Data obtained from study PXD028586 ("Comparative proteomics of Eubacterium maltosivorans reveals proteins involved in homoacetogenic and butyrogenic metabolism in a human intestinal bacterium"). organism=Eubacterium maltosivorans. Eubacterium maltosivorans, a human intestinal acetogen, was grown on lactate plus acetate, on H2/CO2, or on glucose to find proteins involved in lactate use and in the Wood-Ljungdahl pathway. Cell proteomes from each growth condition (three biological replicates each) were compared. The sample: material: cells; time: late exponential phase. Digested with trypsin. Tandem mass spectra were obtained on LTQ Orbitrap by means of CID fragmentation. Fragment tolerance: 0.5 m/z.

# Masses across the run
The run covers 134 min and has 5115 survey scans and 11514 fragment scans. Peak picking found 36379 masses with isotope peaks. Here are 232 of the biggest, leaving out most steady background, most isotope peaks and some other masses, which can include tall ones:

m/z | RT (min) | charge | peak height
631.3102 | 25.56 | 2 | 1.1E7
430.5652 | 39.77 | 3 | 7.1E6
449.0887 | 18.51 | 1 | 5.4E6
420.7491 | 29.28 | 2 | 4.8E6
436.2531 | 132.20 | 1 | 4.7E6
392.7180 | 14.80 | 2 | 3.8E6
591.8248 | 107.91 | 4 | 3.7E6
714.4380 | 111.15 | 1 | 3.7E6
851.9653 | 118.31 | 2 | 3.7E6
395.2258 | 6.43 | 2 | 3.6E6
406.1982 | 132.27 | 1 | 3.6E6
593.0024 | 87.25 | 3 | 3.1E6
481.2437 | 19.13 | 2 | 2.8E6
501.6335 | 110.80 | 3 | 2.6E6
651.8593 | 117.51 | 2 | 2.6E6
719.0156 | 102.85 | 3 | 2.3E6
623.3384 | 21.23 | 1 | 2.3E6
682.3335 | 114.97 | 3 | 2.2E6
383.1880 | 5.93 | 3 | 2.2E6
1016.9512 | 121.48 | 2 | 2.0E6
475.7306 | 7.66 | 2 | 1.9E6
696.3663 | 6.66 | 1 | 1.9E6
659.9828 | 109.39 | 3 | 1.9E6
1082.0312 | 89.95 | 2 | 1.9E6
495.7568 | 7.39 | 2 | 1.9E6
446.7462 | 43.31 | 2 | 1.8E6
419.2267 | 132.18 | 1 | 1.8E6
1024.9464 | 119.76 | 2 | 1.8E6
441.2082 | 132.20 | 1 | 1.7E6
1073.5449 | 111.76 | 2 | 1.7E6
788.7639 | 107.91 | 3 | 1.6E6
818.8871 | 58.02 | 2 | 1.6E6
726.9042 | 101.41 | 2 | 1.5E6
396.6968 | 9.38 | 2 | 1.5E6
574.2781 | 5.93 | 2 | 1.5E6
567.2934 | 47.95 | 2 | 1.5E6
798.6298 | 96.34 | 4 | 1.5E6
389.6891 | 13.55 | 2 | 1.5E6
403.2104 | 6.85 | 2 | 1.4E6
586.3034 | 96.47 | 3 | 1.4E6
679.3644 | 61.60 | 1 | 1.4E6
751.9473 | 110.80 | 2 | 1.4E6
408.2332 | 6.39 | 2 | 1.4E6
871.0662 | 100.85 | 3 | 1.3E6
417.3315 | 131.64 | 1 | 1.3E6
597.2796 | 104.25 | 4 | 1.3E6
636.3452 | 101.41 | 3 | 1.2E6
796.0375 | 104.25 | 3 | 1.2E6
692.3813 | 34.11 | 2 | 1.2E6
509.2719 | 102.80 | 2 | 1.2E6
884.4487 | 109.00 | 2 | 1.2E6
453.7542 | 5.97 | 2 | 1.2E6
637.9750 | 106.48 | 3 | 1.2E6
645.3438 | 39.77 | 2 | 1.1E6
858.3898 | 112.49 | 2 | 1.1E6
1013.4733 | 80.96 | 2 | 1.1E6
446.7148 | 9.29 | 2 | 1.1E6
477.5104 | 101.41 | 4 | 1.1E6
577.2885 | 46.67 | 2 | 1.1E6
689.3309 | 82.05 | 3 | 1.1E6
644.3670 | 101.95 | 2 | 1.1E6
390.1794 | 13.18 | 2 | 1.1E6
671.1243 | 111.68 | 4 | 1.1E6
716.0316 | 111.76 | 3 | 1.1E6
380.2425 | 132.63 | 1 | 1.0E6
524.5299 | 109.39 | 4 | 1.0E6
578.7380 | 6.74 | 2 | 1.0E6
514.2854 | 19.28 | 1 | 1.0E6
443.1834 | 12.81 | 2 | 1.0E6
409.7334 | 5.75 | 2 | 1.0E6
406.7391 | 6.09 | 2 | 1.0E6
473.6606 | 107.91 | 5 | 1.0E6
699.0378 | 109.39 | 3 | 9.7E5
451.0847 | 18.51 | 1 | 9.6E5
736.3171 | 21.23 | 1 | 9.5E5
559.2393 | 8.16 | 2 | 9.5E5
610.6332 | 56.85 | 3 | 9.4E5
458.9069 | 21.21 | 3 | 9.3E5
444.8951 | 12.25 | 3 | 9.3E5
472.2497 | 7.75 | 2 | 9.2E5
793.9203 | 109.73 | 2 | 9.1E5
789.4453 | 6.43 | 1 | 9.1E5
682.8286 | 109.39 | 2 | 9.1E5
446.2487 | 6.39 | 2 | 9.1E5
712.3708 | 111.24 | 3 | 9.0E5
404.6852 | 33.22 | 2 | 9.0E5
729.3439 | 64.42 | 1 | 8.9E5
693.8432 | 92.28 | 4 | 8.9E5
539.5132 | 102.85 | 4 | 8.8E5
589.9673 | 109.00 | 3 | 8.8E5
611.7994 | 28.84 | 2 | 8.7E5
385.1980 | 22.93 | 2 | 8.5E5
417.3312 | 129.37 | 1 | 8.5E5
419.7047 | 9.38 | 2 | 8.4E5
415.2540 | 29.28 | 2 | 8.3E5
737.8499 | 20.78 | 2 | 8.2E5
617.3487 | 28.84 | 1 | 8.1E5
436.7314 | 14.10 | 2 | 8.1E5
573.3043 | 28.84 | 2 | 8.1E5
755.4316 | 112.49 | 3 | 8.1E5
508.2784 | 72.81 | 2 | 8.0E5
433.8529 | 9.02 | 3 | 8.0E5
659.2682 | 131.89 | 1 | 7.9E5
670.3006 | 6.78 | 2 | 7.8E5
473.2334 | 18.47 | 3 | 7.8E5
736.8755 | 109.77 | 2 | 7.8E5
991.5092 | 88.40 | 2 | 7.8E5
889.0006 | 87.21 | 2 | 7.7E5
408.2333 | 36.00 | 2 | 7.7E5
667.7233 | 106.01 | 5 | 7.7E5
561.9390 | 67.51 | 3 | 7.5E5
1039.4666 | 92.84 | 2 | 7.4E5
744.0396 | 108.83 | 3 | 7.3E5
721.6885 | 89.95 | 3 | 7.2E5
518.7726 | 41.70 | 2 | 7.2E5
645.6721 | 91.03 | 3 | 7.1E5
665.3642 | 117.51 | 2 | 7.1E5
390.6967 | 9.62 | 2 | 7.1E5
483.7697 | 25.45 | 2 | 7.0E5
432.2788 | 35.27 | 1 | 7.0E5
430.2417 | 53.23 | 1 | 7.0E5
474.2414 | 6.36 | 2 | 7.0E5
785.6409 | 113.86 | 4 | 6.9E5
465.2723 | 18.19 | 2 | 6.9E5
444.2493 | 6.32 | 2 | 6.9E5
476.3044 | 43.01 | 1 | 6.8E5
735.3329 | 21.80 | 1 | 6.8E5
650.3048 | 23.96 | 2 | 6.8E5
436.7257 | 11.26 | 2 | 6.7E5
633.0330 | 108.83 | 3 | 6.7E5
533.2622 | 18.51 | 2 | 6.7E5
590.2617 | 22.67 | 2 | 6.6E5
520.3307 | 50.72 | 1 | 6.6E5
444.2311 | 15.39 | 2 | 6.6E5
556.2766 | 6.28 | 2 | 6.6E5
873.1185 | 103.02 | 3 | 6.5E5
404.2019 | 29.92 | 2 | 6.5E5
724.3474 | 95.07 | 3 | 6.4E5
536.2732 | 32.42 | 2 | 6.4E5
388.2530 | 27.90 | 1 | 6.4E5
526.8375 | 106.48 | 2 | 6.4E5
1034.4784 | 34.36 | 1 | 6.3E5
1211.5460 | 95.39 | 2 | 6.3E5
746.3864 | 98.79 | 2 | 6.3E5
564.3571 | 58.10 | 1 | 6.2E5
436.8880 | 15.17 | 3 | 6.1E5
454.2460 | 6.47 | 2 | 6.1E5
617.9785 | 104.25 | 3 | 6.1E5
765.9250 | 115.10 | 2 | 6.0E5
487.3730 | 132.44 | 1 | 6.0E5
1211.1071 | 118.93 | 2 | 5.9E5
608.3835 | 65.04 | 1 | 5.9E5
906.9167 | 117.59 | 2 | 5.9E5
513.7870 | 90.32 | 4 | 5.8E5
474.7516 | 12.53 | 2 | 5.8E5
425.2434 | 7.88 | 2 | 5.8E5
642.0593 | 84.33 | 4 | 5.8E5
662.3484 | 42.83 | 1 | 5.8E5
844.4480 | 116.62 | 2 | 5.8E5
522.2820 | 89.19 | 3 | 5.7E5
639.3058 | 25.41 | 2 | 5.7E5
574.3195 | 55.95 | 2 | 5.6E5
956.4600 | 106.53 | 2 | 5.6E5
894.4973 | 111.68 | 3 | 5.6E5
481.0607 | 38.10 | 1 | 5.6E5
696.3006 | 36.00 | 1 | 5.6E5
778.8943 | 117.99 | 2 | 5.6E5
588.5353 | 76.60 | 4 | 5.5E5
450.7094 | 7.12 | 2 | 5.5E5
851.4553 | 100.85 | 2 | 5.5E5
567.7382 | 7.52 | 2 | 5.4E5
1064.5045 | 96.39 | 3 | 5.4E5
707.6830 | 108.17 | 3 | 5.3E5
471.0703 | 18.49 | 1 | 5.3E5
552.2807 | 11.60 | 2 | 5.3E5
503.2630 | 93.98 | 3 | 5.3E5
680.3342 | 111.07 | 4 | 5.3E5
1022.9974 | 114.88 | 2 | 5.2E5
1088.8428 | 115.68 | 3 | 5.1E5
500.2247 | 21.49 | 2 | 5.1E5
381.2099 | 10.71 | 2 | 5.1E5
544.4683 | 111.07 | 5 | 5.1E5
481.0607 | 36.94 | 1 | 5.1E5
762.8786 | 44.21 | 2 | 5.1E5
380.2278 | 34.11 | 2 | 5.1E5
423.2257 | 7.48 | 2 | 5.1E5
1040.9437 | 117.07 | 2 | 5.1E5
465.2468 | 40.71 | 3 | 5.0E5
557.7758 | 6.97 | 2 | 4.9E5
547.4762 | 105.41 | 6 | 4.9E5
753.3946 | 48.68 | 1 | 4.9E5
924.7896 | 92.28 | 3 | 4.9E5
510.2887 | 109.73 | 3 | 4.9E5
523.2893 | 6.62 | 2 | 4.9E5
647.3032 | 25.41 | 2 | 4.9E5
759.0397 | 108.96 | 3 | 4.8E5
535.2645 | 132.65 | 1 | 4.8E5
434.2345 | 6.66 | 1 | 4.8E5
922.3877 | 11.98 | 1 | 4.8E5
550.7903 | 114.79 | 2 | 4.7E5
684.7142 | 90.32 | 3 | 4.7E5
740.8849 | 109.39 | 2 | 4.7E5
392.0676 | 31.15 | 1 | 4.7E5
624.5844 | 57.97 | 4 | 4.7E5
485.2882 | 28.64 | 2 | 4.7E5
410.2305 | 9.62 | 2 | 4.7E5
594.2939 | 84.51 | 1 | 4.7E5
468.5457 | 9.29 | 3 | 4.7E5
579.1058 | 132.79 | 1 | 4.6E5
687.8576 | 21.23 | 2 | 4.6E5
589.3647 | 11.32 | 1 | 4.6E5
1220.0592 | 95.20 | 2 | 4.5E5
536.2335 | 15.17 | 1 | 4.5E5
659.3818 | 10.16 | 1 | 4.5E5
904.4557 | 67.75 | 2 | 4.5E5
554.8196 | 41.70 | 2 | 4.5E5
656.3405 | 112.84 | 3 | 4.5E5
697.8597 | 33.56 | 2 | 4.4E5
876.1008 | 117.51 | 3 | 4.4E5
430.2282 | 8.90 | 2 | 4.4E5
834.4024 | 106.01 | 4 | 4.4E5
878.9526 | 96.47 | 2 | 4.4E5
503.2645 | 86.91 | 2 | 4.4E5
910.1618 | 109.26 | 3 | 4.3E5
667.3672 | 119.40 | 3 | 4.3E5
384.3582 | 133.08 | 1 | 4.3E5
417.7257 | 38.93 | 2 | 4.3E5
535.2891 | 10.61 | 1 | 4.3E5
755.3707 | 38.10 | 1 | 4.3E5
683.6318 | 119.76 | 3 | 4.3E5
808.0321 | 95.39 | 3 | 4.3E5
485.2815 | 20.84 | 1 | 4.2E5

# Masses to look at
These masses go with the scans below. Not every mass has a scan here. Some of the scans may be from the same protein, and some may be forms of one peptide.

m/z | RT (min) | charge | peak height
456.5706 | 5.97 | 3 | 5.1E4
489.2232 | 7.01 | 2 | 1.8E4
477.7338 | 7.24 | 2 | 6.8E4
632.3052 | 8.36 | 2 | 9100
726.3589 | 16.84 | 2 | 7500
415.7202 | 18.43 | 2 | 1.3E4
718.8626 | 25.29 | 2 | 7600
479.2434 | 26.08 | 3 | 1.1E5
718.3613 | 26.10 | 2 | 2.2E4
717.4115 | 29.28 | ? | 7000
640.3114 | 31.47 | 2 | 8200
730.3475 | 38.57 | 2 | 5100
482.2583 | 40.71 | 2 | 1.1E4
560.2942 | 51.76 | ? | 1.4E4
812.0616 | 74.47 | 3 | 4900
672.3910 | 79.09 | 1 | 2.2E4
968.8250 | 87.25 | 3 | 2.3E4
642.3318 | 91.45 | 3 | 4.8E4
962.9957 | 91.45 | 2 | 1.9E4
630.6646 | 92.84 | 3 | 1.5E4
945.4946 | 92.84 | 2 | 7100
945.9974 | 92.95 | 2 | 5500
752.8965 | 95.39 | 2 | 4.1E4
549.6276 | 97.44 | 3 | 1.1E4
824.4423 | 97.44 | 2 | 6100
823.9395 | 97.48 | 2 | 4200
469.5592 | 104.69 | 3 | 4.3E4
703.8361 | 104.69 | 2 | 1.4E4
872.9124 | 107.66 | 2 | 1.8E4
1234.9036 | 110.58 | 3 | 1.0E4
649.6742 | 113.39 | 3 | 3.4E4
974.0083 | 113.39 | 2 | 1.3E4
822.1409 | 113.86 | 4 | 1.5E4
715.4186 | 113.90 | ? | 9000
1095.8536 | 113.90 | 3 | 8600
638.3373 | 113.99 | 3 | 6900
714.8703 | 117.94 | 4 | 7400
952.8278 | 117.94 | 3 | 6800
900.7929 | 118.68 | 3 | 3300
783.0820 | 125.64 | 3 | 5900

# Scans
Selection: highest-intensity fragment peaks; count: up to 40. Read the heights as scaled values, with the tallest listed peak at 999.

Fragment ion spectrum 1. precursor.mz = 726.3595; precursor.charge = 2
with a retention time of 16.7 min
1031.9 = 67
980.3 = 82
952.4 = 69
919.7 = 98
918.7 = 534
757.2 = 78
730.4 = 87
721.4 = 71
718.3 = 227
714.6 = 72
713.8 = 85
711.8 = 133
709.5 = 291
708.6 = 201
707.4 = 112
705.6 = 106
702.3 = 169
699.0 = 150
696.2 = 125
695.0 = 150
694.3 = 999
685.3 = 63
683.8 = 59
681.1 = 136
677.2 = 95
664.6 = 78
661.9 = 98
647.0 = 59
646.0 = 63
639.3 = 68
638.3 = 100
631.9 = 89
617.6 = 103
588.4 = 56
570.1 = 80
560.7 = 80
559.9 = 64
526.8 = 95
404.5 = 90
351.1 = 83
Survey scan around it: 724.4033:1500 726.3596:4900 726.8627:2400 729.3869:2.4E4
Matched peaks: y9 at 918.7, y10 +I at 1031.9, y11^2 +S at 559.9, y12^2 +D at 617.6, b6-NH3 at 588.4, y9 iso1 at 919.7
Peptide candidates:
* M[Oxidation]ADSIAESTGAVKR (0.99)

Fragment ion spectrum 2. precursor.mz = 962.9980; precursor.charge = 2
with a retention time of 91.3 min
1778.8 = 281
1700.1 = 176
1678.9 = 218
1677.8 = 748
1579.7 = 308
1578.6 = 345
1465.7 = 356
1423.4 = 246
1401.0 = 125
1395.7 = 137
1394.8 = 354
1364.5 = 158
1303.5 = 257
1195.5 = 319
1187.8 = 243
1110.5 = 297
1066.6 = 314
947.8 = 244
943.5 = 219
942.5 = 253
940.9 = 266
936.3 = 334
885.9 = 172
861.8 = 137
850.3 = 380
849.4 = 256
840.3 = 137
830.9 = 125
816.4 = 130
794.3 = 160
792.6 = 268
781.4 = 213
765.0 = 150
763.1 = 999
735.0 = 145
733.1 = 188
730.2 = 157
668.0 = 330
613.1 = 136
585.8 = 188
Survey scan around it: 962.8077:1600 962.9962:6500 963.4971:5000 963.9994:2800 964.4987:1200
Matched peaks: y9 at 1066.6, y10 +E at 1195.5, y12 +LD at 1423.4, y13^2 +T at 763.1, b7 at 730.2, b12 at 1394.8, b13 +A at 1465.7, b14 +L at 1578.6, b15 +V at 1677.8, b16 +T at 1778.8, b12 iso1 at 1395.7, b14 iso1 at 1579.7, b15 iso1 at 1678.9
Peptide candidates:
* TALDTLDESRYEALVTK (0.99)

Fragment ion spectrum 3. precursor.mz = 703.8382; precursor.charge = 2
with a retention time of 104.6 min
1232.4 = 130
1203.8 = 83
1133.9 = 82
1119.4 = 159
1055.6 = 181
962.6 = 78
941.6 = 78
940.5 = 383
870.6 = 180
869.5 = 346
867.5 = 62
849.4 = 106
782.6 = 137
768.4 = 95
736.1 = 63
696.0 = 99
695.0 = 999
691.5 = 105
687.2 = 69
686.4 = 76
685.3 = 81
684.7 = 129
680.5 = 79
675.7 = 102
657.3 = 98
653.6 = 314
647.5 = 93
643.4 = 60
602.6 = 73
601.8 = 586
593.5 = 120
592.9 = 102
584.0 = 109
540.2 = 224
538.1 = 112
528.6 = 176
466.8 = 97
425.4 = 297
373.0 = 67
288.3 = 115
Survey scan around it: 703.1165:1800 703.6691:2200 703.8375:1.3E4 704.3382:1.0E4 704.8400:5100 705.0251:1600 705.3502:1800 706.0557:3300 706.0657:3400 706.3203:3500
Matched peaks: y2 +LR at 288.3, y3 +H at 425.4, y4 +D at 540.2, y5 +L at 653.6, y6 +E at 782.6, y7 +S at 869.5, y8 +A at 940.5, y9 +D at 1055.6, y9^2 at 528.6, y10^2 +F at 601.8, y11^2 +F at 675.7, b5 at 538.1, b8 +SEL at 867.5, b10 +DH at 1119.4, b11 +L at 1232.4, y10-H2O^2 at 592.9, b7-H2O at 736.1, b8-H2O at 849.4, precursor-H2O^2 at 695.0, y7 iso1 at 870.6, y8 iso1 at 941.6
Peptide candidates:
* GFFDASELDHLR (0.99)

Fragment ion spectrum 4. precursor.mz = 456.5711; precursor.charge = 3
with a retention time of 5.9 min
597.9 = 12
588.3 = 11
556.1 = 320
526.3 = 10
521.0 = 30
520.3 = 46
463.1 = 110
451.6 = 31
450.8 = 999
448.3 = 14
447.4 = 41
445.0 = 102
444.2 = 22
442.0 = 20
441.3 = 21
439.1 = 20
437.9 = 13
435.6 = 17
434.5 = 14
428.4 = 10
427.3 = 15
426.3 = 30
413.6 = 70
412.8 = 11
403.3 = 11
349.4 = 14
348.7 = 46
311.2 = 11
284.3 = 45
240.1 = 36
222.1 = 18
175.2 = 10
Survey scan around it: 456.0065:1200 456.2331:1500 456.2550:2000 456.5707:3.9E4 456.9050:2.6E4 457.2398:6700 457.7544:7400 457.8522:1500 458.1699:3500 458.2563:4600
Matched peaks: y4^2 at 284.3, y5^2 +E at 348.7, y7^2 +VE at 463.1, y8^2 +D at 520.3, y9^2 +A at 556.1, b4 at 444.2, b2-H2O at 240.1, b4-H2O at 426.3
Peptide candidates:
* EKADVEEVHRR (0.99)

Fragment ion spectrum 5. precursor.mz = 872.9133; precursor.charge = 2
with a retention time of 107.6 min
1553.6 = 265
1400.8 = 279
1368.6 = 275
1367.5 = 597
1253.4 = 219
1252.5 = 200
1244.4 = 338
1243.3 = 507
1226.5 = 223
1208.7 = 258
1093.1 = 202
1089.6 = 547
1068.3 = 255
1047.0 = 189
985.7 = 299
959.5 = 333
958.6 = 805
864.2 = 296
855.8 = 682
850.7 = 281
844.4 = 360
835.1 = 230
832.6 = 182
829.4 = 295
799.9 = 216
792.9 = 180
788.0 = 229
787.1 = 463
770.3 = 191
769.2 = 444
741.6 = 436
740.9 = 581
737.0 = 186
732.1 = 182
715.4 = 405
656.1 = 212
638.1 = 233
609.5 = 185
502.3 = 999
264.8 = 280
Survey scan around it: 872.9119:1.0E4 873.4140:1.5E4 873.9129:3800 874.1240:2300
Matched peaks: y4 at 502.3, y6 +NV at 715.4, y7 +E at 844.4, y8 +N at 958.6, y9 +M at 1089.6, y10 +Y at 1252.5, y11 +D at 1367.5, y12^2 +L at 740.9, b2 +TY at 264.8, b5 +LDY at 656.1, b6 +M at 787.1, b10 at 1243.3, y12-H2O^2 at 732.1, b5-H2O at 638.1, b6-H2O at 769.2, b10-NH3 at 1226.5, b13-NH3 at 1553.6, b6-H2O iso1 at 770.3, b6 iso1 at 788.0, y8 iso1 at 959.5, b10 iso1 at 1244.4, y11 iso1 at 1368.6
Peptide candidates:
* TYLDYMNENVDVLR (0.99)

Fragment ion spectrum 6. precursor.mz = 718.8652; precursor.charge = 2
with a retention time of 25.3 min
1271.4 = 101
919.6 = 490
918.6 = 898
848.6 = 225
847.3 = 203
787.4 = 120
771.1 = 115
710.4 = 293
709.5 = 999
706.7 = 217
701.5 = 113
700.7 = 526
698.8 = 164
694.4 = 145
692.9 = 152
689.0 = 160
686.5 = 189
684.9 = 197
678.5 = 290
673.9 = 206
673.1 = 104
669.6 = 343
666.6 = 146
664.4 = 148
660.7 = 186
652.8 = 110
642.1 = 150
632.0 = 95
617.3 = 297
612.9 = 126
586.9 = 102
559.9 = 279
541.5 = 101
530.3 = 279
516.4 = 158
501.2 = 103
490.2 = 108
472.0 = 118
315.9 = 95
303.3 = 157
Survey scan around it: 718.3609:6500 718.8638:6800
Matched peaks: y2 +KR at 303.3, y5 +GAV at 530.3, y8 +EST at 847.3, y9 +A at 918.6, y10^2 +I at 516.4, y11^2 +S at 559.9, y12^2 +D at 617.3, y13^2 +A at 652.8, b8-H2O at 787.4, a5 at 490.2, precursor-H2O^2 at 709.5, y9 iso1 at 919.6
Peptide candidates:
* MADSIAESTGAVKR at M+1 (0.99)

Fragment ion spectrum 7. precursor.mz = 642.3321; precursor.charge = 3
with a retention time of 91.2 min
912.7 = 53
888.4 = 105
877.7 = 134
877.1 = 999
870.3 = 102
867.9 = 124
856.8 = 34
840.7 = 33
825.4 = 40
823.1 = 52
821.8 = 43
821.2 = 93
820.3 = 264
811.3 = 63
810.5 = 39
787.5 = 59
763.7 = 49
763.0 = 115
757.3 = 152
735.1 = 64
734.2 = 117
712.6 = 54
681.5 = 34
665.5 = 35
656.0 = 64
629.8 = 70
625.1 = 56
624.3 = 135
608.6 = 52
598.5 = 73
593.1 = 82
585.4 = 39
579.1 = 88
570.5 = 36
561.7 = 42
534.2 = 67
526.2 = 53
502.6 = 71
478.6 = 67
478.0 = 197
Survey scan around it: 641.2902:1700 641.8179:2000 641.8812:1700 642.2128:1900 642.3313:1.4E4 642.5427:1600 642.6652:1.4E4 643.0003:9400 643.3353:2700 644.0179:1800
Matched peaks: y11^2 at 656.0, y13^2 +TL at 763.0, y14^2 +D at 820.3, y15^2 +L at 877.1, y15-H2O^2 at 867.9, b11-H2O^2 at 624.3
Peptide candidates:
* TALDTLDESRYEALVTK (0.99)

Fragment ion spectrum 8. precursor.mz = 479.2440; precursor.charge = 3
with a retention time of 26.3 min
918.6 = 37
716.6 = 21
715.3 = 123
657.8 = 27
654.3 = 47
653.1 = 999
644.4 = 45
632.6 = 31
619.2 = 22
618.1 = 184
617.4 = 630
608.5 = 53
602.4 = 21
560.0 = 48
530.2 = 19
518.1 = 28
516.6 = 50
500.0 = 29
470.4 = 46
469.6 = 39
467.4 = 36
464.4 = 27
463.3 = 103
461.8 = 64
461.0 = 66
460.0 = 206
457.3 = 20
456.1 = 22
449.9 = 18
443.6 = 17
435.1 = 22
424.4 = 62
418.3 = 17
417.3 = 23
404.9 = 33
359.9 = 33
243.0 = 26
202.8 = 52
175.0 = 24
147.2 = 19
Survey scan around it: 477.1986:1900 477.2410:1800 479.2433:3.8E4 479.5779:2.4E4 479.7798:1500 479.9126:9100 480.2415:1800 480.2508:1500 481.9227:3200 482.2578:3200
Matched peaks: y5 at 530.2, y8^2 +EST at 424.4, y9^2 +A at 460.0, y12^2 +DSI at 617.4, y13^2 +A at 653.1, b2 +MA at 202.8, b4 +DS at 404.9, b5 +I at 518.1, y4-NH3 at 456.1, b5-H2O at 500.0
Peptide candidates:
* MADSIAESTGAVKR (0.99)

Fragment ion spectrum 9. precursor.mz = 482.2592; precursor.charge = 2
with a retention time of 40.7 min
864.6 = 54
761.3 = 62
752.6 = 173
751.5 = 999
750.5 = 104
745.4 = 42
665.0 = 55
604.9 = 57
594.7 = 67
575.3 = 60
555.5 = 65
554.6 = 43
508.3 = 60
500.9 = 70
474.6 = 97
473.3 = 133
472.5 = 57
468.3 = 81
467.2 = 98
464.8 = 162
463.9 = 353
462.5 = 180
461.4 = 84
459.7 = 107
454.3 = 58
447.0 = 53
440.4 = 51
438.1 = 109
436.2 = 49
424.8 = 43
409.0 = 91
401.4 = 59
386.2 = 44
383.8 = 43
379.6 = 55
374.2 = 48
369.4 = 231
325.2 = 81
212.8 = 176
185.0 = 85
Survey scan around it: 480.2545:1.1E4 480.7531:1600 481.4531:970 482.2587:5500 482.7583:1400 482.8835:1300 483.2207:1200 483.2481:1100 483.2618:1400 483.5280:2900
Matched peaks: y3 +FDK at 409.0, y4 +V at 508.3, y6 +NE at 751.5, y7 +I at 864.6, b5 at 555.5, b4-H2O at 438.1, a2 at 185.0, precursor-H2O^2 at 473.3, y6 iso1 at 752.6
Peptide candidates:
* VINEVFDK (0.90)

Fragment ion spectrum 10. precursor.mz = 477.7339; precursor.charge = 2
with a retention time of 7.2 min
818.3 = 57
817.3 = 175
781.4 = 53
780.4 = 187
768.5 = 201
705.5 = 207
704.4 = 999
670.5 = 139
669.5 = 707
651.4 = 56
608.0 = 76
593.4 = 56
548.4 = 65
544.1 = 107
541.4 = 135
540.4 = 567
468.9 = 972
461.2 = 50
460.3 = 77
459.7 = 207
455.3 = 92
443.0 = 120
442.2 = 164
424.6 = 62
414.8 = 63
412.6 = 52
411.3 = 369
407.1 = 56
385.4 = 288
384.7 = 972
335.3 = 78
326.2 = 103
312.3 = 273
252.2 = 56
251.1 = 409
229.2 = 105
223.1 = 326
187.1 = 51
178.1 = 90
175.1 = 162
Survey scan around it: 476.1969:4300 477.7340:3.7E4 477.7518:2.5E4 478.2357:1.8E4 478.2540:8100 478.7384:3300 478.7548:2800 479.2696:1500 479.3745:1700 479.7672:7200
Matched peaks: y1 +R at 175.1, y2 +H at 312.3, y3 +V at 411.3, y4 +E at 540.4, y5 +E at 669.5, y5^2 at 335.3, y6 +V at 768.5, y6^2 at 384.7, y7^2 +D at 442.2, b2 +AD at 187.1, b7 at 780.4, y5-H2O at 651.4, precursor-H2O^2 at 468.9, y4 iso1 at 541.4, y5 iso1 at 670.5, b7 iso1 at 781.4
Peptide candidates:
* ADVEEVHR (0.99)

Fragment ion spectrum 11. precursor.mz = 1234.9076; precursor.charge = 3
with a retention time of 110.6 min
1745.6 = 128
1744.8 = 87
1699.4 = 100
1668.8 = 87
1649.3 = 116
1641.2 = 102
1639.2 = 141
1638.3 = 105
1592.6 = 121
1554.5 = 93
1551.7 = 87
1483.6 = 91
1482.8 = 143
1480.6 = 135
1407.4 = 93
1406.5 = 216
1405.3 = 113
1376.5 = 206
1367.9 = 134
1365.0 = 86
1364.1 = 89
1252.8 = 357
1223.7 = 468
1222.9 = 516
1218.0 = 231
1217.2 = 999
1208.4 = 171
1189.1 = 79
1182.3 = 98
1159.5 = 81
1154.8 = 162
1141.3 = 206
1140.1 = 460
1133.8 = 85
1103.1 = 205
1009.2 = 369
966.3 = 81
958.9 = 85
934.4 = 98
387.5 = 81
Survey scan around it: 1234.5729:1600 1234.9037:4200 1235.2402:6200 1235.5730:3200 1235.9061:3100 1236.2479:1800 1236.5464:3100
Matched peaks: y3 +VLR at 387.5, y8 at 958.9, y10 +YM at 1252.8, y11 +D at 1367.9, y12 +L at 1480.6, y14 +TY at 1744.8, y17^2 +SGK at 1009.2, y19^2 +FD at 1140.1, y23^2 at 1376.5, y25^2 +NV at 1482.8, y27^2 +C[Propionamide]H at 1638.3, b14-NH3 at 1668.8, b28-H2O^2 at 1649.3, b23-H2O^2 or b23-NH3^2 at 1364.1, y26^2 or b26^2 at 1551.7
Peptide candidates:
* QLNAC[Propionamide]HNVTQQDFDSGKTYLDYMNENVDVLR at M+1 (0.80)

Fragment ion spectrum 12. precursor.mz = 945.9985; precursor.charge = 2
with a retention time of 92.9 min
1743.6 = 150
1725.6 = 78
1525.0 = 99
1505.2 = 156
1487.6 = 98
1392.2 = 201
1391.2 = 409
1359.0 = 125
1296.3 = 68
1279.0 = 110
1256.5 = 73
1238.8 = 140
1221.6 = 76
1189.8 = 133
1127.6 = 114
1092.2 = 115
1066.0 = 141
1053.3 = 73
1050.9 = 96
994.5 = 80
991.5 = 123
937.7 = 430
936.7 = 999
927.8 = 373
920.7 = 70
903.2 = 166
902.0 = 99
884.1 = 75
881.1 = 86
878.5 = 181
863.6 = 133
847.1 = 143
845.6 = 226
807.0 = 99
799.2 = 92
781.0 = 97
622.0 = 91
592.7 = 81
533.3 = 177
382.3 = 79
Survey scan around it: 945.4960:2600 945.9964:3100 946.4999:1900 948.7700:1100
Matched peaks: y5 at 533.3, y8 +DET at 878.5, y9 +L at 991.5, y16^2 at 845.6, y17^2 +A at 881.1, b11 at 1127.6, b12 +E at 1256.5, y14-NH3 at 1487.6, b10-H2O at 994.5, b12-H2O at 1238.8, precursor-H2O^2 at 936.7
Peptide candidates:
* EAGKIGELTLDETPAAFK at M+1 (0.99)

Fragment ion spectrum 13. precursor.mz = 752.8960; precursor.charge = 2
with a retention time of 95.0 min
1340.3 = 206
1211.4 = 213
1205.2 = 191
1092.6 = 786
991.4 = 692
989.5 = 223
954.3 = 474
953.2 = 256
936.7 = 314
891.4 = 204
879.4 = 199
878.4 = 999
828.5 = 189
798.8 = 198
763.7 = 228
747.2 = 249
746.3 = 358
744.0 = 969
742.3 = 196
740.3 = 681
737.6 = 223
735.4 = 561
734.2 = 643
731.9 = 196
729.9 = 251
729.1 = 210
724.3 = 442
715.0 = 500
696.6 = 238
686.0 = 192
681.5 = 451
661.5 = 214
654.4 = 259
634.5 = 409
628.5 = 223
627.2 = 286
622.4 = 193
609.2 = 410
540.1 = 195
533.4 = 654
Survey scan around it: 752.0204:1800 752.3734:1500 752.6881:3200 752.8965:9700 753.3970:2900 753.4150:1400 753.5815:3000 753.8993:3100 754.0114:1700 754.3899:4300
Matched peaks: y5 at 533.4, y6 +T at 634.5, y8 +DE at 878.4, y9 +L at 991.4, y10 +T at 1092.6, y13^2 +GEL at 696.6, b6 at 627.2, b7 +D at 742.3, precursor-H2O^2 at 744.0, y8 iso1 at 879.4
Peptide candidates:
* IGELTLDETPAAFK (0.99)

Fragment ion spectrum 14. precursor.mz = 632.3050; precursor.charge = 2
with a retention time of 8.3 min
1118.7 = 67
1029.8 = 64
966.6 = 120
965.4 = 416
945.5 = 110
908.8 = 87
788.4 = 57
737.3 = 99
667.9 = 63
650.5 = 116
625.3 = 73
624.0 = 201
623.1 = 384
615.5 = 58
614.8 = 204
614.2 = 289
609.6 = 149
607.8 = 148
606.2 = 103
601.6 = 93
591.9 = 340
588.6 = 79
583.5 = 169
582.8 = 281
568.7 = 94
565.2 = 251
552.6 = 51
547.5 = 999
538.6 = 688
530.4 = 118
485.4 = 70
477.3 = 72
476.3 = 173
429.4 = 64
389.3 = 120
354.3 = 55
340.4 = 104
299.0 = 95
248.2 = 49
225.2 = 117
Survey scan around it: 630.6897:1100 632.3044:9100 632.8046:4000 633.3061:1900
Matched peaks: y4 at 389.3, y5 +S at 476.3, y7 +NF at 737.3, y10 +GGN at 965.4, y11^2 +Q at 547.5, y12^2 +A at 582.8, b3 +VAQ at 299.0, b8 at 788.4, y6-NH3 at 606.2, y5 iso1 at 477.3
Peptide candidates:
* VAQGGNNFSGGQK (0.99)

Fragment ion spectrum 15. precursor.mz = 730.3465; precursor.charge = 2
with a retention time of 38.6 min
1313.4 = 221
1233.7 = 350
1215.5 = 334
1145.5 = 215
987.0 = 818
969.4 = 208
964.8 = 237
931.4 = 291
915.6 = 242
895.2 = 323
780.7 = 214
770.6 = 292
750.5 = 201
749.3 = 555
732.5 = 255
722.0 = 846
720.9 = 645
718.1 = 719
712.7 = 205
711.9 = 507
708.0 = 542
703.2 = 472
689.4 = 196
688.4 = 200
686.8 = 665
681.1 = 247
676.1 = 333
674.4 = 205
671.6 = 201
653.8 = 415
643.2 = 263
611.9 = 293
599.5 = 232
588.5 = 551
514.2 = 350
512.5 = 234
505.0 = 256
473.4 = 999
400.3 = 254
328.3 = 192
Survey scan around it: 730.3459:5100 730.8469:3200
Matched peaks: y4 at 473.4, y5 +D at 588.5, y8 +DEV at 931.4, y10 +TL at 1145.5, b12 at 1313.4, b5-NH3 at 512.5, b9-H2O at 969.4, precursor-H2O^2 at 720.9
Peptide candidates:
* INSTLDEVDPDNK (0.90)

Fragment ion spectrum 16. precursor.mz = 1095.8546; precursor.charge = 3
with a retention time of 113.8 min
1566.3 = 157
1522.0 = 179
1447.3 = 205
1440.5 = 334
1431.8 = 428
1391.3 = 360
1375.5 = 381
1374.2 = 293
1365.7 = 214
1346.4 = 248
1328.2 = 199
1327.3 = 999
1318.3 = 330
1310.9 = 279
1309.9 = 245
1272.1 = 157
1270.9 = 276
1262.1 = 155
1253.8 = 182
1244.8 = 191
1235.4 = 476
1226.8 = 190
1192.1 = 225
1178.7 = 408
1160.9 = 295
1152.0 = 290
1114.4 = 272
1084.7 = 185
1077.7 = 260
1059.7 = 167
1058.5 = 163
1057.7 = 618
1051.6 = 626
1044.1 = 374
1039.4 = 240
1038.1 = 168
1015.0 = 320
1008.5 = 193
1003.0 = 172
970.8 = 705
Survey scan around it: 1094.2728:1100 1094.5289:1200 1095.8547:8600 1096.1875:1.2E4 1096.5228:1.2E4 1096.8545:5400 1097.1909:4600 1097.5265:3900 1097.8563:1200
Matched peaks: y9 at 1059.7, y18^2 at 970.8, y19^2 +H at 1039.4, y21^2 +GW at 1160.9, y26^2 at 1440.5, y27^2 +Y at 1522.0, y27^3 at 1015.0, y28^3 +S at 1044.1, b12 at 1346.4, b21^2 at 1114.4, b22^2 +E at 1178.7, b23^2 +I at 1235.4, b24^2 +A at 1270.9, b25^2 +L at 1327.3, b26^2 +K at 1391.3, b29^3 +ELE at 1051.6
Peptide candidates:
* GVSYMENNAGWHGKGPNAEQVEIALKELED (0.90)

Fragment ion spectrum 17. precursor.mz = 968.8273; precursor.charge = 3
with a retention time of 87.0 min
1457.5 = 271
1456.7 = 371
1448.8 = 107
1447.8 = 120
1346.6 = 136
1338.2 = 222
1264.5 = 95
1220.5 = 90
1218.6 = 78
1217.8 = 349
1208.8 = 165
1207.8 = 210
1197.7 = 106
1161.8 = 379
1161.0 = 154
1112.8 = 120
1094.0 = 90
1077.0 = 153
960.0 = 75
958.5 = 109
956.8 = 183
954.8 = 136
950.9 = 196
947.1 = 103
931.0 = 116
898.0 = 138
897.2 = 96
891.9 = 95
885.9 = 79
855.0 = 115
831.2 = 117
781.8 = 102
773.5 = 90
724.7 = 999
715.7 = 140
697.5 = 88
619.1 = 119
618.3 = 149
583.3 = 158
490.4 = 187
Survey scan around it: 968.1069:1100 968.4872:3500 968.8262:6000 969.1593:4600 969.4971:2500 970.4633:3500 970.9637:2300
Matched peaks: y4 at 490.4, y10^2 at 618.3, y12 +PD at 1447.8, y12^2 at 724.7, y13^2 +D at 781.8, y20^2 at 1161.0, y21^2 +I at 1217.8, y22^3 +K at 855.0, y23^2 +E at 1346.6, y23^3 at 898.0, y24^3 +V at 931.0, b5 at 583.3, b6 +N at 697.5, b13 at 1456.7, b16^2 +PDN at 891.9, b19^2 +KQI at 1077.0, b21^2 +FD at 1207.8, y10-NH3 at 1218.6, b17-H2O^2 at 947.1, y12 iso1 at 1448.8, b13 iso1 at 1457.5
Peptide candidates:
* IVEKINSTLDEVDPDNKQIFDQNTK at M+1 (0.95)

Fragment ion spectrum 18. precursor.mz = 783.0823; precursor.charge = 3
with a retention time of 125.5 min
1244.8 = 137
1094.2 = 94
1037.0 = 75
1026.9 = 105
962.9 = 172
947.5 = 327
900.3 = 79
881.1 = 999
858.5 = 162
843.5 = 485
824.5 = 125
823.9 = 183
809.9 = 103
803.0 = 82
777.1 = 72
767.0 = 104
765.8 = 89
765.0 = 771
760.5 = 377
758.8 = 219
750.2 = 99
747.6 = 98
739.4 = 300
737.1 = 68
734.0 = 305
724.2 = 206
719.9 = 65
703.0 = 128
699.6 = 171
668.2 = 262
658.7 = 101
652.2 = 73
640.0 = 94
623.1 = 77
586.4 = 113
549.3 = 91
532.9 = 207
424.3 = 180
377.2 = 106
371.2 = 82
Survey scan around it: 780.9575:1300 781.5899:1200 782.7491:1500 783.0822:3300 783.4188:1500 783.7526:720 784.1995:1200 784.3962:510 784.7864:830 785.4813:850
Matched peaks: y4 at 586.4, y5 +L at 699.6, b5 at 424.3, b15^2 at 668.2, b18^2 +LSL at 824.5, b19^2 +L at 881.1, b20^2 +Y at 962.9, y13-H2O^2 at 747.6, precursor-H2O^3 at 777.1
Peptide candidates:
* AASGHPGGSLSAVEILSLLYFEK at M+1 (0.85)

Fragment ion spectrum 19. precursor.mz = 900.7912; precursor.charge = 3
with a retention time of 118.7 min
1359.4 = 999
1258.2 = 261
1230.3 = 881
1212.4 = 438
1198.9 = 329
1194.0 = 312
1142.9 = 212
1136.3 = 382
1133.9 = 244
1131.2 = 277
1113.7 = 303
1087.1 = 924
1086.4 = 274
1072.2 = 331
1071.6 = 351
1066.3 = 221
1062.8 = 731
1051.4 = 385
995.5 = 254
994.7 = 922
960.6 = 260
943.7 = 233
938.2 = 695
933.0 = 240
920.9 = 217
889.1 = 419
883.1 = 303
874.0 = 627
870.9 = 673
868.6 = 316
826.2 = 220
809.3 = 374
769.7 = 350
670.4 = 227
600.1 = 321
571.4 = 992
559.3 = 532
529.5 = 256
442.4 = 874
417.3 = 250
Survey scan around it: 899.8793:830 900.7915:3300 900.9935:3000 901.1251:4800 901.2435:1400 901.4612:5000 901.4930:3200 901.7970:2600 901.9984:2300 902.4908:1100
Matched peaks: y3 +IER at 417.3, y5 +AA at 559.3, y9 at 960.6, y15^2 at 809.3, y17^2 +EQ at 938.2, y18^2 +I at 994.7, y19^2 +L at 1051.4, y20^2 +A at 1086.4, y21^2 +V at 1136.3, y22^2 +D at 1194.0, y23^2 +E at 1258.2, b6 at 600.1, b8 +LI at 826.2, b11 +EQE at 1212.4, b16^2 at 870.9, b20^2 at 1071.6, b22^2 +AA at 1142.9, b23^2 +I at 1198.9, b10-NH3 at 1066.3, b22-H2O^2 or b22-NH3^2 at 1133.9
Peptide candidates:
* ANEDVALIEQETAEKVQSSVAAIER (0.99)

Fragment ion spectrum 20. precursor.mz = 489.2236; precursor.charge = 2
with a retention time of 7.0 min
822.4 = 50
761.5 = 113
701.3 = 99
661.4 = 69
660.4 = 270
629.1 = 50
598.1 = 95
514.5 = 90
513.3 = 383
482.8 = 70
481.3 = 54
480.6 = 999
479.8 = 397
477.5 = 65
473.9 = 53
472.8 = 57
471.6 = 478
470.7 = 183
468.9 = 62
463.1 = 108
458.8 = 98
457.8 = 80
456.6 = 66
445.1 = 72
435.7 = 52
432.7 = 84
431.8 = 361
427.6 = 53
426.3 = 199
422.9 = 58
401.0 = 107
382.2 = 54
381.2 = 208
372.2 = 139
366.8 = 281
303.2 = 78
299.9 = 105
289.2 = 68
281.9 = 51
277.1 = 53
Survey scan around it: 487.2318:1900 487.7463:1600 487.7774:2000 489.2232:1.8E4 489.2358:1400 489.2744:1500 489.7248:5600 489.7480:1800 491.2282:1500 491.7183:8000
Matched peaks: y2 +NR at 289.2, y3 +H at 426.3, y4 +S at 513.3, y5 +F at 660.4, y6 +T at 761.5, y6^2 at 381.2, y7^2 +T at 431.8, precursor-H2O^2 at 480.6, y4 iso1 at 514.5
Peptide candidates:
* DTTFSHNR (0.98)

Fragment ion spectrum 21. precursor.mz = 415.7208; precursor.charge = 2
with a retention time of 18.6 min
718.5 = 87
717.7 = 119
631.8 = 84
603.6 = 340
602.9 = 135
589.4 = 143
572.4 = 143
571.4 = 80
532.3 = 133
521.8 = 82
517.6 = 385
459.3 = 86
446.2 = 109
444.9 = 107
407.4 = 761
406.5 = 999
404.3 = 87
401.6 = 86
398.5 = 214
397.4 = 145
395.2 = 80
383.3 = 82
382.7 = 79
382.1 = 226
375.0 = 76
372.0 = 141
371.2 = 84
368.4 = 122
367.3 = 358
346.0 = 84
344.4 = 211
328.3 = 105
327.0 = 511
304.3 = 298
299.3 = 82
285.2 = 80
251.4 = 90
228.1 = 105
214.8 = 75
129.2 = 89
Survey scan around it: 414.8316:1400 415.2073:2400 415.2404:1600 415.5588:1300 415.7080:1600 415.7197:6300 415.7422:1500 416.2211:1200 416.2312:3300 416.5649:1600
Matched peaks: y2 +ER at 304.3, y4 +LD at 532.3, y5 +A at 603.6, y6 +N at 717.7, b2 +LN at 228.1, b3 +A at 299.3, b4-NH3 at 395.2, precursor-H2O^2 at 406.5
Peptide candidates:
* LNALDER (0.40)

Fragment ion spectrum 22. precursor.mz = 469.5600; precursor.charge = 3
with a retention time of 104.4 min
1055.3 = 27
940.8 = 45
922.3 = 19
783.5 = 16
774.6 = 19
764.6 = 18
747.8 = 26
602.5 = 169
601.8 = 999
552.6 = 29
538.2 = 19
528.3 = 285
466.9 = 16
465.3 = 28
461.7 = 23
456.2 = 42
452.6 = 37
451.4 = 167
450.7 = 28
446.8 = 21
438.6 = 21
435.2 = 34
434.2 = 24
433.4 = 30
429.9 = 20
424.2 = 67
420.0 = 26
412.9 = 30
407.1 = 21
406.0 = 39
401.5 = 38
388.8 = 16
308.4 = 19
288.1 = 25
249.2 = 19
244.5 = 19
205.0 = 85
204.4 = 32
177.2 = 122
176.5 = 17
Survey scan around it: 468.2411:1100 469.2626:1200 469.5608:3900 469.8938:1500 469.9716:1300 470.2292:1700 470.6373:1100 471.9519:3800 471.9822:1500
The same neutral mass as scan 3, at another charge and at about the same time. Recurring here: scan 3's b5, y2, y9, y9^2 and y10^2.
Matched peaks: y2 +LR at 288.1, y7^2 at 435.2, y9 +DA at 1055.3, y9^2 at 528.3, y10^2 +F at 601.8, y11^3 +F at 450.7, b2 +GF at 205.0, b5 +FDA at 538.2, y8-H2O^2 at 461.7, a2 at 177.2
Peptide candidates:
* GFFDASELDHLR (0.90)

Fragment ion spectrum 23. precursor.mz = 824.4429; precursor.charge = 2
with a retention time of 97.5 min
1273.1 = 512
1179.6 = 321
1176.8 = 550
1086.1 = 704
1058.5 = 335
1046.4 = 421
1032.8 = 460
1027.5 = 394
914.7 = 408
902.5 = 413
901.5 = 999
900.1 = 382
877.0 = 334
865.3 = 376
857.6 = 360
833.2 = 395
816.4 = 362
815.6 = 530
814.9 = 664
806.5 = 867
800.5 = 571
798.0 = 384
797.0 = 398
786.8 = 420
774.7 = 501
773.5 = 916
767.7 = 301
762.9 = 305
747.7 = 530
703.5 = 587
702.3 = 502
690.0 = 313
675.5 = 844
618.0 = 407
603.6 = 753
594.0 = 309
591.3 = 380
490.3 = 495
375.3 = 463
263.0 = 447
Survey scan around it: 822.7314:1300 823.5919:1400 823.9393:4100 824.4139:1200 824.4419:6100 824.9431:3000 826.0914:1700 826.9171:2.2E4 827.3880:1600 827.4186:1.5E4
Matched peaks: y3 +EAR at 375.3, y4 +D at 490.3, y6 +VL at 702.3, y7 +A at 773.5, y8 +Q at 901.5, y10 +FK at 1176.8, y13^2 +LED at 767.7, precursor-H2O^2 at 814.9, y8 iso1 at 902.5
Peptide candidates:
* ILEDFKQAVLDEAR at M+1 (0.99)

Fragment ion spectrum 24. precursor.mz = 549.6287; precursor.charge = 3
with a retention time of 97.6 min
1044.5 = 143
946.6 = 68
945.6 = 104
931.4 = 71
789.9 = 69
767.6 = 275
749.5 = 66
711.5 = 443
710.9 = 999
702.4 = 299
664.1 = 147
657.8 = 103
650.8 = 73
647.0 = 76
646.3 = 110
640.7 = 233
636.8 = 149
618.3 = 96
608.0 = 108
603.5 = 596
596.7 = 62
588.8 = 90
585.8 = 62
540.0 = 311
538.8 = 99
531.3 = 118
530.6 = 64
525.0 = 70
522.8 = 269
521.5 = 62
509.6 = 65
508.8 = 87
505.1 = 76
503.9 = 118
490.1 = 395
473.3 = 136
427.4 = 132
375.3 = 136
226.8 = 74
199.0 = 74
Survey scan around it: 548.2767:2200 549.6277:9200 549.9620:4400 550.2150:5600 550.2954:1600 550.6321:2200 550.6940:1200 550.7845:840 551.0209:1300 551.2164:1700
Matched peaks: y3 +EAR at 375.3, y4 +D at 490.1, y5 +L at 603.5, y6 +V at 702.4, y10^2 at 588.8, y11^2 +D at 646.3, y12^2 +E at 710.9, y13^2 +L at 767.6, b5 at 618.3, b8 +KQA at 945.6, b8^2 at 473.3, b9 +V at 1044.5, b9^2 at 522.8, b11^2 +LD at 636.8, b8 iso1 at 946.6
Peptide candidates:
* ILEDFKQAVLDEAR (0.99)

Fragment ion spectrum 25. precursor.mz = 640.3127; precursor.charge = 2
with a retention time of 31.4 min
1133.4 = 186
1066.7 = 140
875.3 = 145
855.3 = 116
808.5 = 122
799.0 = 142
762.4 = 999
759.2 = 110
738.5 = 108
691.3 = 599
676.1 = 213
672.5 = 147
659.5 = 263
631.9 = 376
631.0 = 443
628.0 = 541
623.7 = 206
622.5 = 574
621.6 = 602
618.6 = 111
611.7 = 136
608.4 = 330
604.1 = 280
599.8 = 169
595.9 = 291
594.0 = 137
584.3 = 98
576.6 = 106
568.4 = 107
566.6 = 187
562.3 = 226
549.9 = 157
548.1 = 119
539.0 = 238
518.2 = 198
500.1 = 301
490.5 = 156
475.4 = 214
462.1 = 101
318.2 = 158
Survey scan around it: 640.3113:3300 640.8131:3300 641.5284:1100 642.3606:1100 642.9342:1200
Matched peaks: y5 at 475.4, y6 +S at 562.3, y7 +E at 691.3, y8 +A at 762.4, y9 +I at 875.3, b3 +MAD at 318.2, b5 +SI at 518.2, b12 at 1133.4, b5-H2O at 500.1, precursor-H2O^2 at 631.0
Peptide candidates:
* MADSIAESTGAVK (0.99)

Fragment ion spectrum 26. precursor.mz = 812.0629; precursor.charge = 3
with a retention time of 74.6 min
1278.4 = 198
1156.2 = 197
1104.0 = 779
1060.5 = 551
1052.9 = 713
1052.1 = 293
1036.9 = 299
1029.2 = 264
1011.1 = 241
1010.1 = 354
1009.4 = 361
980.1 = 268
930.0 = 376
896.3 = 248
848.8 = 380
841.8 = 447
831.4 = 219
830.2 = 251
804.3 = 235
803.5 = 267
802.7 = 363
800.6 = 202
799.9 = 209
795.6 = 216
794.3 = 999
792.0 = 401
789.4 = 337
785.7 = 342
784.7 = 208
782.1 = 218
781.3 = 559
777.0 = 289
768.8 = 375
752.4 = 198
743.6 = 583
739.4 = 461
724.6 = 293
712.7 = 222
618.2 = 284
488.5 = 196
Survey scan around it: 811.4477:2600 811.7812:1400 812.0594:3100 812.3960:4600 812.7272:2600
Matched peaks: y6 at 752.4, y10^2 at 618.2, y12^2 +PD at 724.6, y15^2 +EVD at 896.3, y17^2 +LD at 1010.1, y18^2 +T at 1060.5, y19^2 +S at 1104.0, b14^2 at 785.7, b15^2 +I at 841.8, b18^2 +FDQ at 1036.9, b13-H2O^2 or b13-NH3^2 at 712.7
Peptide candidates:
* INSTLDEVDPDNKQIFDQNTK (0.99)

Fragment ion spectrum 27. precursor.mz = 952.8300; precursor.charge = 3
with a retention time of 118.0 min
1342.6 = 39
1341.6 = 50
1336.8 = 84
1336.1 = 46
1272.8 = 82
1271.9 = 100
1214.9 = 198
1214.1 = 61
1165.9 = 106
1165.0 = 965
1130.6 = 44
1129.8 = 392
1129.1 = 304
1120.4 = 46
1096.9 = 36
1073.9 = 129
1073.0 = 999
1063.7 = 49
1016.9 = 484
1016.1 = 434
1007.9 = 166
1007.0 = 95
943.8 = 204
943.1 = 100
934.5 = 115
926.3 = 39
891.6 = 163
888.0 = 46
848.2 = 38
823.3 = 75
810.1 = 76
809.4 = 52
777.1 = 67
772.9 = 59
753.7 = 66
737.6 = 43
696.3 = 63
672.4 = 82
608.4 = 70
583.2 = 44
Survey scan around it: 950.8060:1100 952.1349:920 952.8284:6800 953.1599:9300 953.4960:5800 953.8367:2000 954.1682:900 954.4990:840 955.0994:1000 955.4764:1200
Compared with scan 19, this peptide measures about 156.12 Da heavier. Moved by the same mass, divided by the ion's charge: that scan's y17^2 to 1016.1 (y18^2 here), y18^2 to 1073.0 (y19^2 here), y19^2 to 1129.1 (y20^2 here), y21^2 to 1214.1 (y22^2 here), y22^2 to 1271.9 (y23^2 here).
Matched peaks: y11^2 at 608.4, y12^2 +K at 672.4, y15^2 +TAE at 823.3, y18^2 +EQE at 1016.1, y19^2 +I at 1073.0, y20^2 +L at 1129.1, y21^2 +A at 1165.0, y22^2 +V at 1214.1, y23^2 +D at 1271.9, y24^2 +E at 1336.1, b25^2 at 1341.6, y18-H2O^2 at 1007.0, b6-NH3 at 583.2, b7-NH3 at 696.3, b8-NH3 at 809.4
Peptide candidates:
* ANEDVALIEQETAEKVQSSVAAIERR (0.99)

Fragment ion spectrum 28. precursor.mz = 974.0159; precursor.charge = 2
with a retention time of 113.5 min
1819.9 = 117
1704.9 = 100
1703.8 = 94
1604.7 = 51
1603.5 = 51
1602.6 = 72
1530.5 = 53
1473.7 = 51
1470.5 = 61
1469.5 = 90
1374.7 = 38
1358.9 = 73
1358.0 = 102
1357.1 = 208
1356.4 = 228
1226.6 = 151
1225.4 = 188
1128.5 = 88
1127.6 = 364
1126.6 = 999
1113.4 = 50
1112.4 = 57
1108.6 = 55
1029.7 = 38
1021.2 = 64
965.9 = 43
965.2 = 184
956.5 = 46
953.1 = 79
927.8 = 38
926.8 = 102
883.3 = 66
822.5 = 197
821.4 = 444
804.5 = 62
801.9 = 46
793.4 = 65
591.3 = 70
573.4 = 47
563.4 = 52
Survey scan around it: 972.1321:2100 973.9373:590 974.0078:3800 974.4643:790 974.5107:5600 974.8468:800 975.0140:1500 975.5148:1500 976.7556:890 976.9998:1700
Matched peaks: y9 at 1029.7, y10 +P at 1126.6, y11 +V at 1225.4, y12 +M at 1356.4, y13 +I at 1469.5, b5 at 591.3, b7 +MV at 821.4, b13 at 1473.7, b14 +E at 1602.6, b14^2 at 801.9, b15 +T at 1703.8, y10-H2O at 1108.6, b5-H2O at 573.4, b7-NH3 at 804.5, a5 at 563.4, a7 at 793.4, precursor-H2O^2 at 965.2, b7 iso1 at 822.5, y10 iso1 at 1127.6, y11 iso1 at 1226.6, y13 iso1 at 1470.5, b14 iso1 at 1603.5, b15 iso1 at 1704.9
Peptide candidates:
* KGEYIMVPLEEALETPK (0.99)

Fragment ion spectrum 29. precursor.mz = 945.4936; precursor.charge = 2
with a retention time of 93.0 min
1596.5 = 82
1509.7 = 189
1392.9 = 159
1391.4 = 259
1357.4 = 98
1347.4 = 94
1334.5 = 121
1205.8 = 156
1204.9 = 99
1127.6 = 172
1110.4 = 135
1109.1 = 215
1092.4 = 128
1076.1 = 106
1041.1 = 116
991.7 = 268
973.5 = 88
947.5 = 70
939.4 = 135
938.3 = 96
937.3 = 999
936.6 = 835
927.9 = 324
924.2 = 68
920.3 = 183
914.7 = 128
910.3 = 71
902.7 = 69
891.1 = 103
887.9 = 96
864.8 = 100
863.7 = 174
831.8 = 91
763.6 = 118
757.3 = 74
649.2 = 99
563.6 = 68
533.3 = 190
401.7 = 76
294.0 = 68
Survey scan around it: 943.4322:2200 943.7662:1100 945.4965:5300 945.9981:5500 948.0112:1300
Compared with scan 13, the neutral mass is about 385.20 Da heavier. Recurring here: that scan's y5, y9 and y10. Moved by the same mass: that scan's b7 to 1127.6 (b11 here).
Matched peaks: y2 +FK at 294.0, y5 +PAA at 533.3, y9 at 991.7, y10 +T at 1092.4, y11 +L at 1205.8, y12 +E at 1334.5, b11 at 1127.6, y9-H2O at 973.5, b11-NH3 at 1110.4, y7 or b15^2 at 763.6, precursor-H2O^2 at 936.6, precursor-NH3^2 at 937.3
Peptide candidates:
* EAGKIGELTLDETPAAFK (0.90)

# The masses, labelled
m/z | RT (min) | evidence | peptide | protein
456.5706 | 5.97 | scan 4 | EKADVEEVHRR | V-type ATP synthase subunit E (A0A4P9C4W3)
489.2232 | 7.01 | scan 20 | DTTFSHNR | pfkA
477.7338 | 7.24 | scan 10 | ADVEEVHR | V-type ATP synthase subunit E (A0A4P9C4W3)
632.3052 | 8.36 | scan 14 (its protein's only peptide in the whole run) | VAQGGNNFSGGQK | ABC transporter ATP-binding protein (A0A4P9C834) (rests on one peptide)
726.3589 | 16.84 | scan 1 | M[Oxidation]ADSIAESTGAVKR | Zinc ABC transporter substrate-binding protein (A0A4P9CAK8)
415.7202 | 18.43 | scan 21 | LNALDER (only a guess) | Zinc ABC transporter substrate-binding protein (A0A4P9CAK8), if the peptide is right
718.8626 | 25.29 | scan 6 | MADSIAESTGAVKR at M+1 | Zinc ABC transporter substrate-binding protein (A0A4P9CAK8)
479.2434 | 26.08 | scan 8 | MADSIAESTGAVKR | Zinc ABC transporter substrate-binding protein (A0A4P9CAK8)
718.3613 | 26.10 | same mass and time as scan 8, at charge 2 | MADSIAESTGAVKR | Zinc ABC transporter substrate-binding protein (A0A4P9CAK8)
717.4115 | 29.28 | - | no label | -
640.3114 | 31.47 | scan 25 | MADSIAESTGAVK | Zinc ABC transporter substrate-binding protein (A0A4P9CAK8)
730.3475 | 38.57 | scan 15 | INSTLDEVDPDNK | Zinc ABC transporter substrate-binding protein (A0A4P9CAK8)
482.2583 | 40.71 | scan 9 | VINEVFDK | V-type ATP synthase subunit E (A0A4P9C4W3)
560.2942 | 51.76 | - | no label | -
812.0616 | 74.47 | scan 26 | INSTLDEVDPDNKQIFDQNTK | Zinc ABC transporter substrate-binding protein (A0A4P9CAK8)
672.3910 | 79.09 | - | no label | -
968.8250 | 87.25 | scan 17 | IVEKINSTLDEVDPDNKQIFDQNTK at M+1 | Zinc ABC transporter substrate-binding protein (A0A4P9CAK8)
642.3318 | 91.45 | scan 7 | TALDTLDESRYEALVTK | V-type ATP synthase subunit E (A0A4P9C4W3)
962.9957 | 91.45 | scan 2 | TALDTLDESRYEALVTK | V-type ATP synthase subunit E (A0A4P9C4W3)
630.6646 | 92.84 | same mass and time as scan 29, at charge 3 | EAGKIGELTLDETPAAFK | V-type ATP synthase subunit E (A0A4P9C4W3)
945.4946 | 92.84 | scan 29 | EAGKIGELTLDETPAAFK | V-type ATP synthase subunit E (A0A4P9C4W3)
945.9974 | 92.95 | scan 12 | EAGKIGELTLDETPAAFK at M+1 | V-type ATP synthase subunit E (A0A4P9C4W3)
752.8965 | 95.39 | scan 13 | IGELTLDETPAAFK | V-type ATP synthase subunit E (A0A4P9C4W3)
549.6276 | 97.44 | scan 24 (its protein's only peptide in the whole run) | ILEDFKQAVLDEAR | V-ATPase E-subunit VatE (A0A4P9CD55) (rests on one peptide)
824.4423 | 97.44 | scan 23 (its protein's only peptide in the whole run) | ILEDFKQAVLDEAR at M+1 | V-ATPase E-subunit VatE (A0A4P9CD55) (rests on one peptide)
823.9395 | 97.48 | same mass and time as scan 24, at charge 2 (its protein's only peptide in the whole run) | ILEDFKQAVLDEAR | V-ATPase E-subunit VatE (A0A4P9CD55) (rests on one peptide)
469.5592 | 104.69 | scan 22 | GFFDASELDHLR | Transketolase (A0A4P9C8J2)
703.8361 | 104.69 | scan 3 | GFFDASELDHLR | Transketolase (A0A4P9C8J2)
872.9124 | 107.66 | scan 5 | TYLDYMNENVDVLR | Zinc ABC transporter substrate-binding protein (A0A4P9CAK8)
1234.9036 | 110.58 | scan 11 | QLNAC[Propionamide]HNVTQQDFDSGKTYLDYMNENVDVLR at M+1 (uncertain) | Zinc ABC transporter substrate-binding protein (A0A4P9CAK8), if the peptide is right
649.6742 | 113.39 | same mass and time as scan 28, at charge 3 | KGEYIMVPLEEALETPK | pfkA
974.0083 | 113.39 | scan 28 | KGEYIMVPLEEALETPK | pfkA
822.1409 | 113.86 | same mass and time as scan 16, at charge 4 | GVSYMENNAGWHGKGPNAEQVEIALKELED | Transketolase (A0A4P9C8J2)
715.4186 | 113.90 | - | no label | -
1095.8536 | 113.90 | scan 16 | GVSYMENNAGWHGKGPNAEQVEIALKELED | Transketolase (A0A4P9C8J2)
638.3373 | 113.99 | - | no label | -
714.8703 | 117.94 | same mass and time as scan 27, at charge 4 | ANEDVALIEQETAEKVQSSVAAIERR | V-type ATP synthase subunit E (A0A4P9C4W3)
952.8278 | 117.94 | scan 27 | ANEDVALIEQETAEKVQSSVAAIERR | V-type ATP synthase subunit E (A0A4P9C4W3)
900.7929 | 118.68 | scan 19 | ANEDVALIEQETAEKVQSSVAAIER | V-type ATP synthase subunit E (A0A4P9C4W3)
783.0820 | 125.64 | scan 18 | AASGHPGGSLSAVEILSLLYFEK at M+1 | Transketolase (A0A4P9C8J2)

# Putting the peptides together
- Scans 1, 5, 6, 8, 15, 17, 25 and 26: 6 peptides of Zinc ABC transporter substrate-binding protein (CPZ25_015310, A0A4P9CAK8). These scans cover residues 169-193, 280-293 and 311-324 of its 328 residues. Scans 11 and 21 may belong here too.
- Scans 2, 4, 7, 9, 10, 12, 13, 19, 27 and 29: 8 peptides of V-type ATP synthase subunit E (CPZ25_003365, A0A4P9C4W3). These scans cover residues 14-39, 51-61, 81-88, 91-107 and 144-161 of its 201 residues.
- Scans 3, 16, 18 and 22: 3 peptides of Transketolase (CPZ25_010845, A0A4P9C8J2). These scans cover residues 22-44, 79-90 and 240-269 of its 269 residues.
- Scans 20 and 28: 2 peptides of ATP-dependent 6-phosphofructokinase (pfkA, A0A4P9C8Y5). These scans cover residues 154-161 and 287-303 of its 318 residues.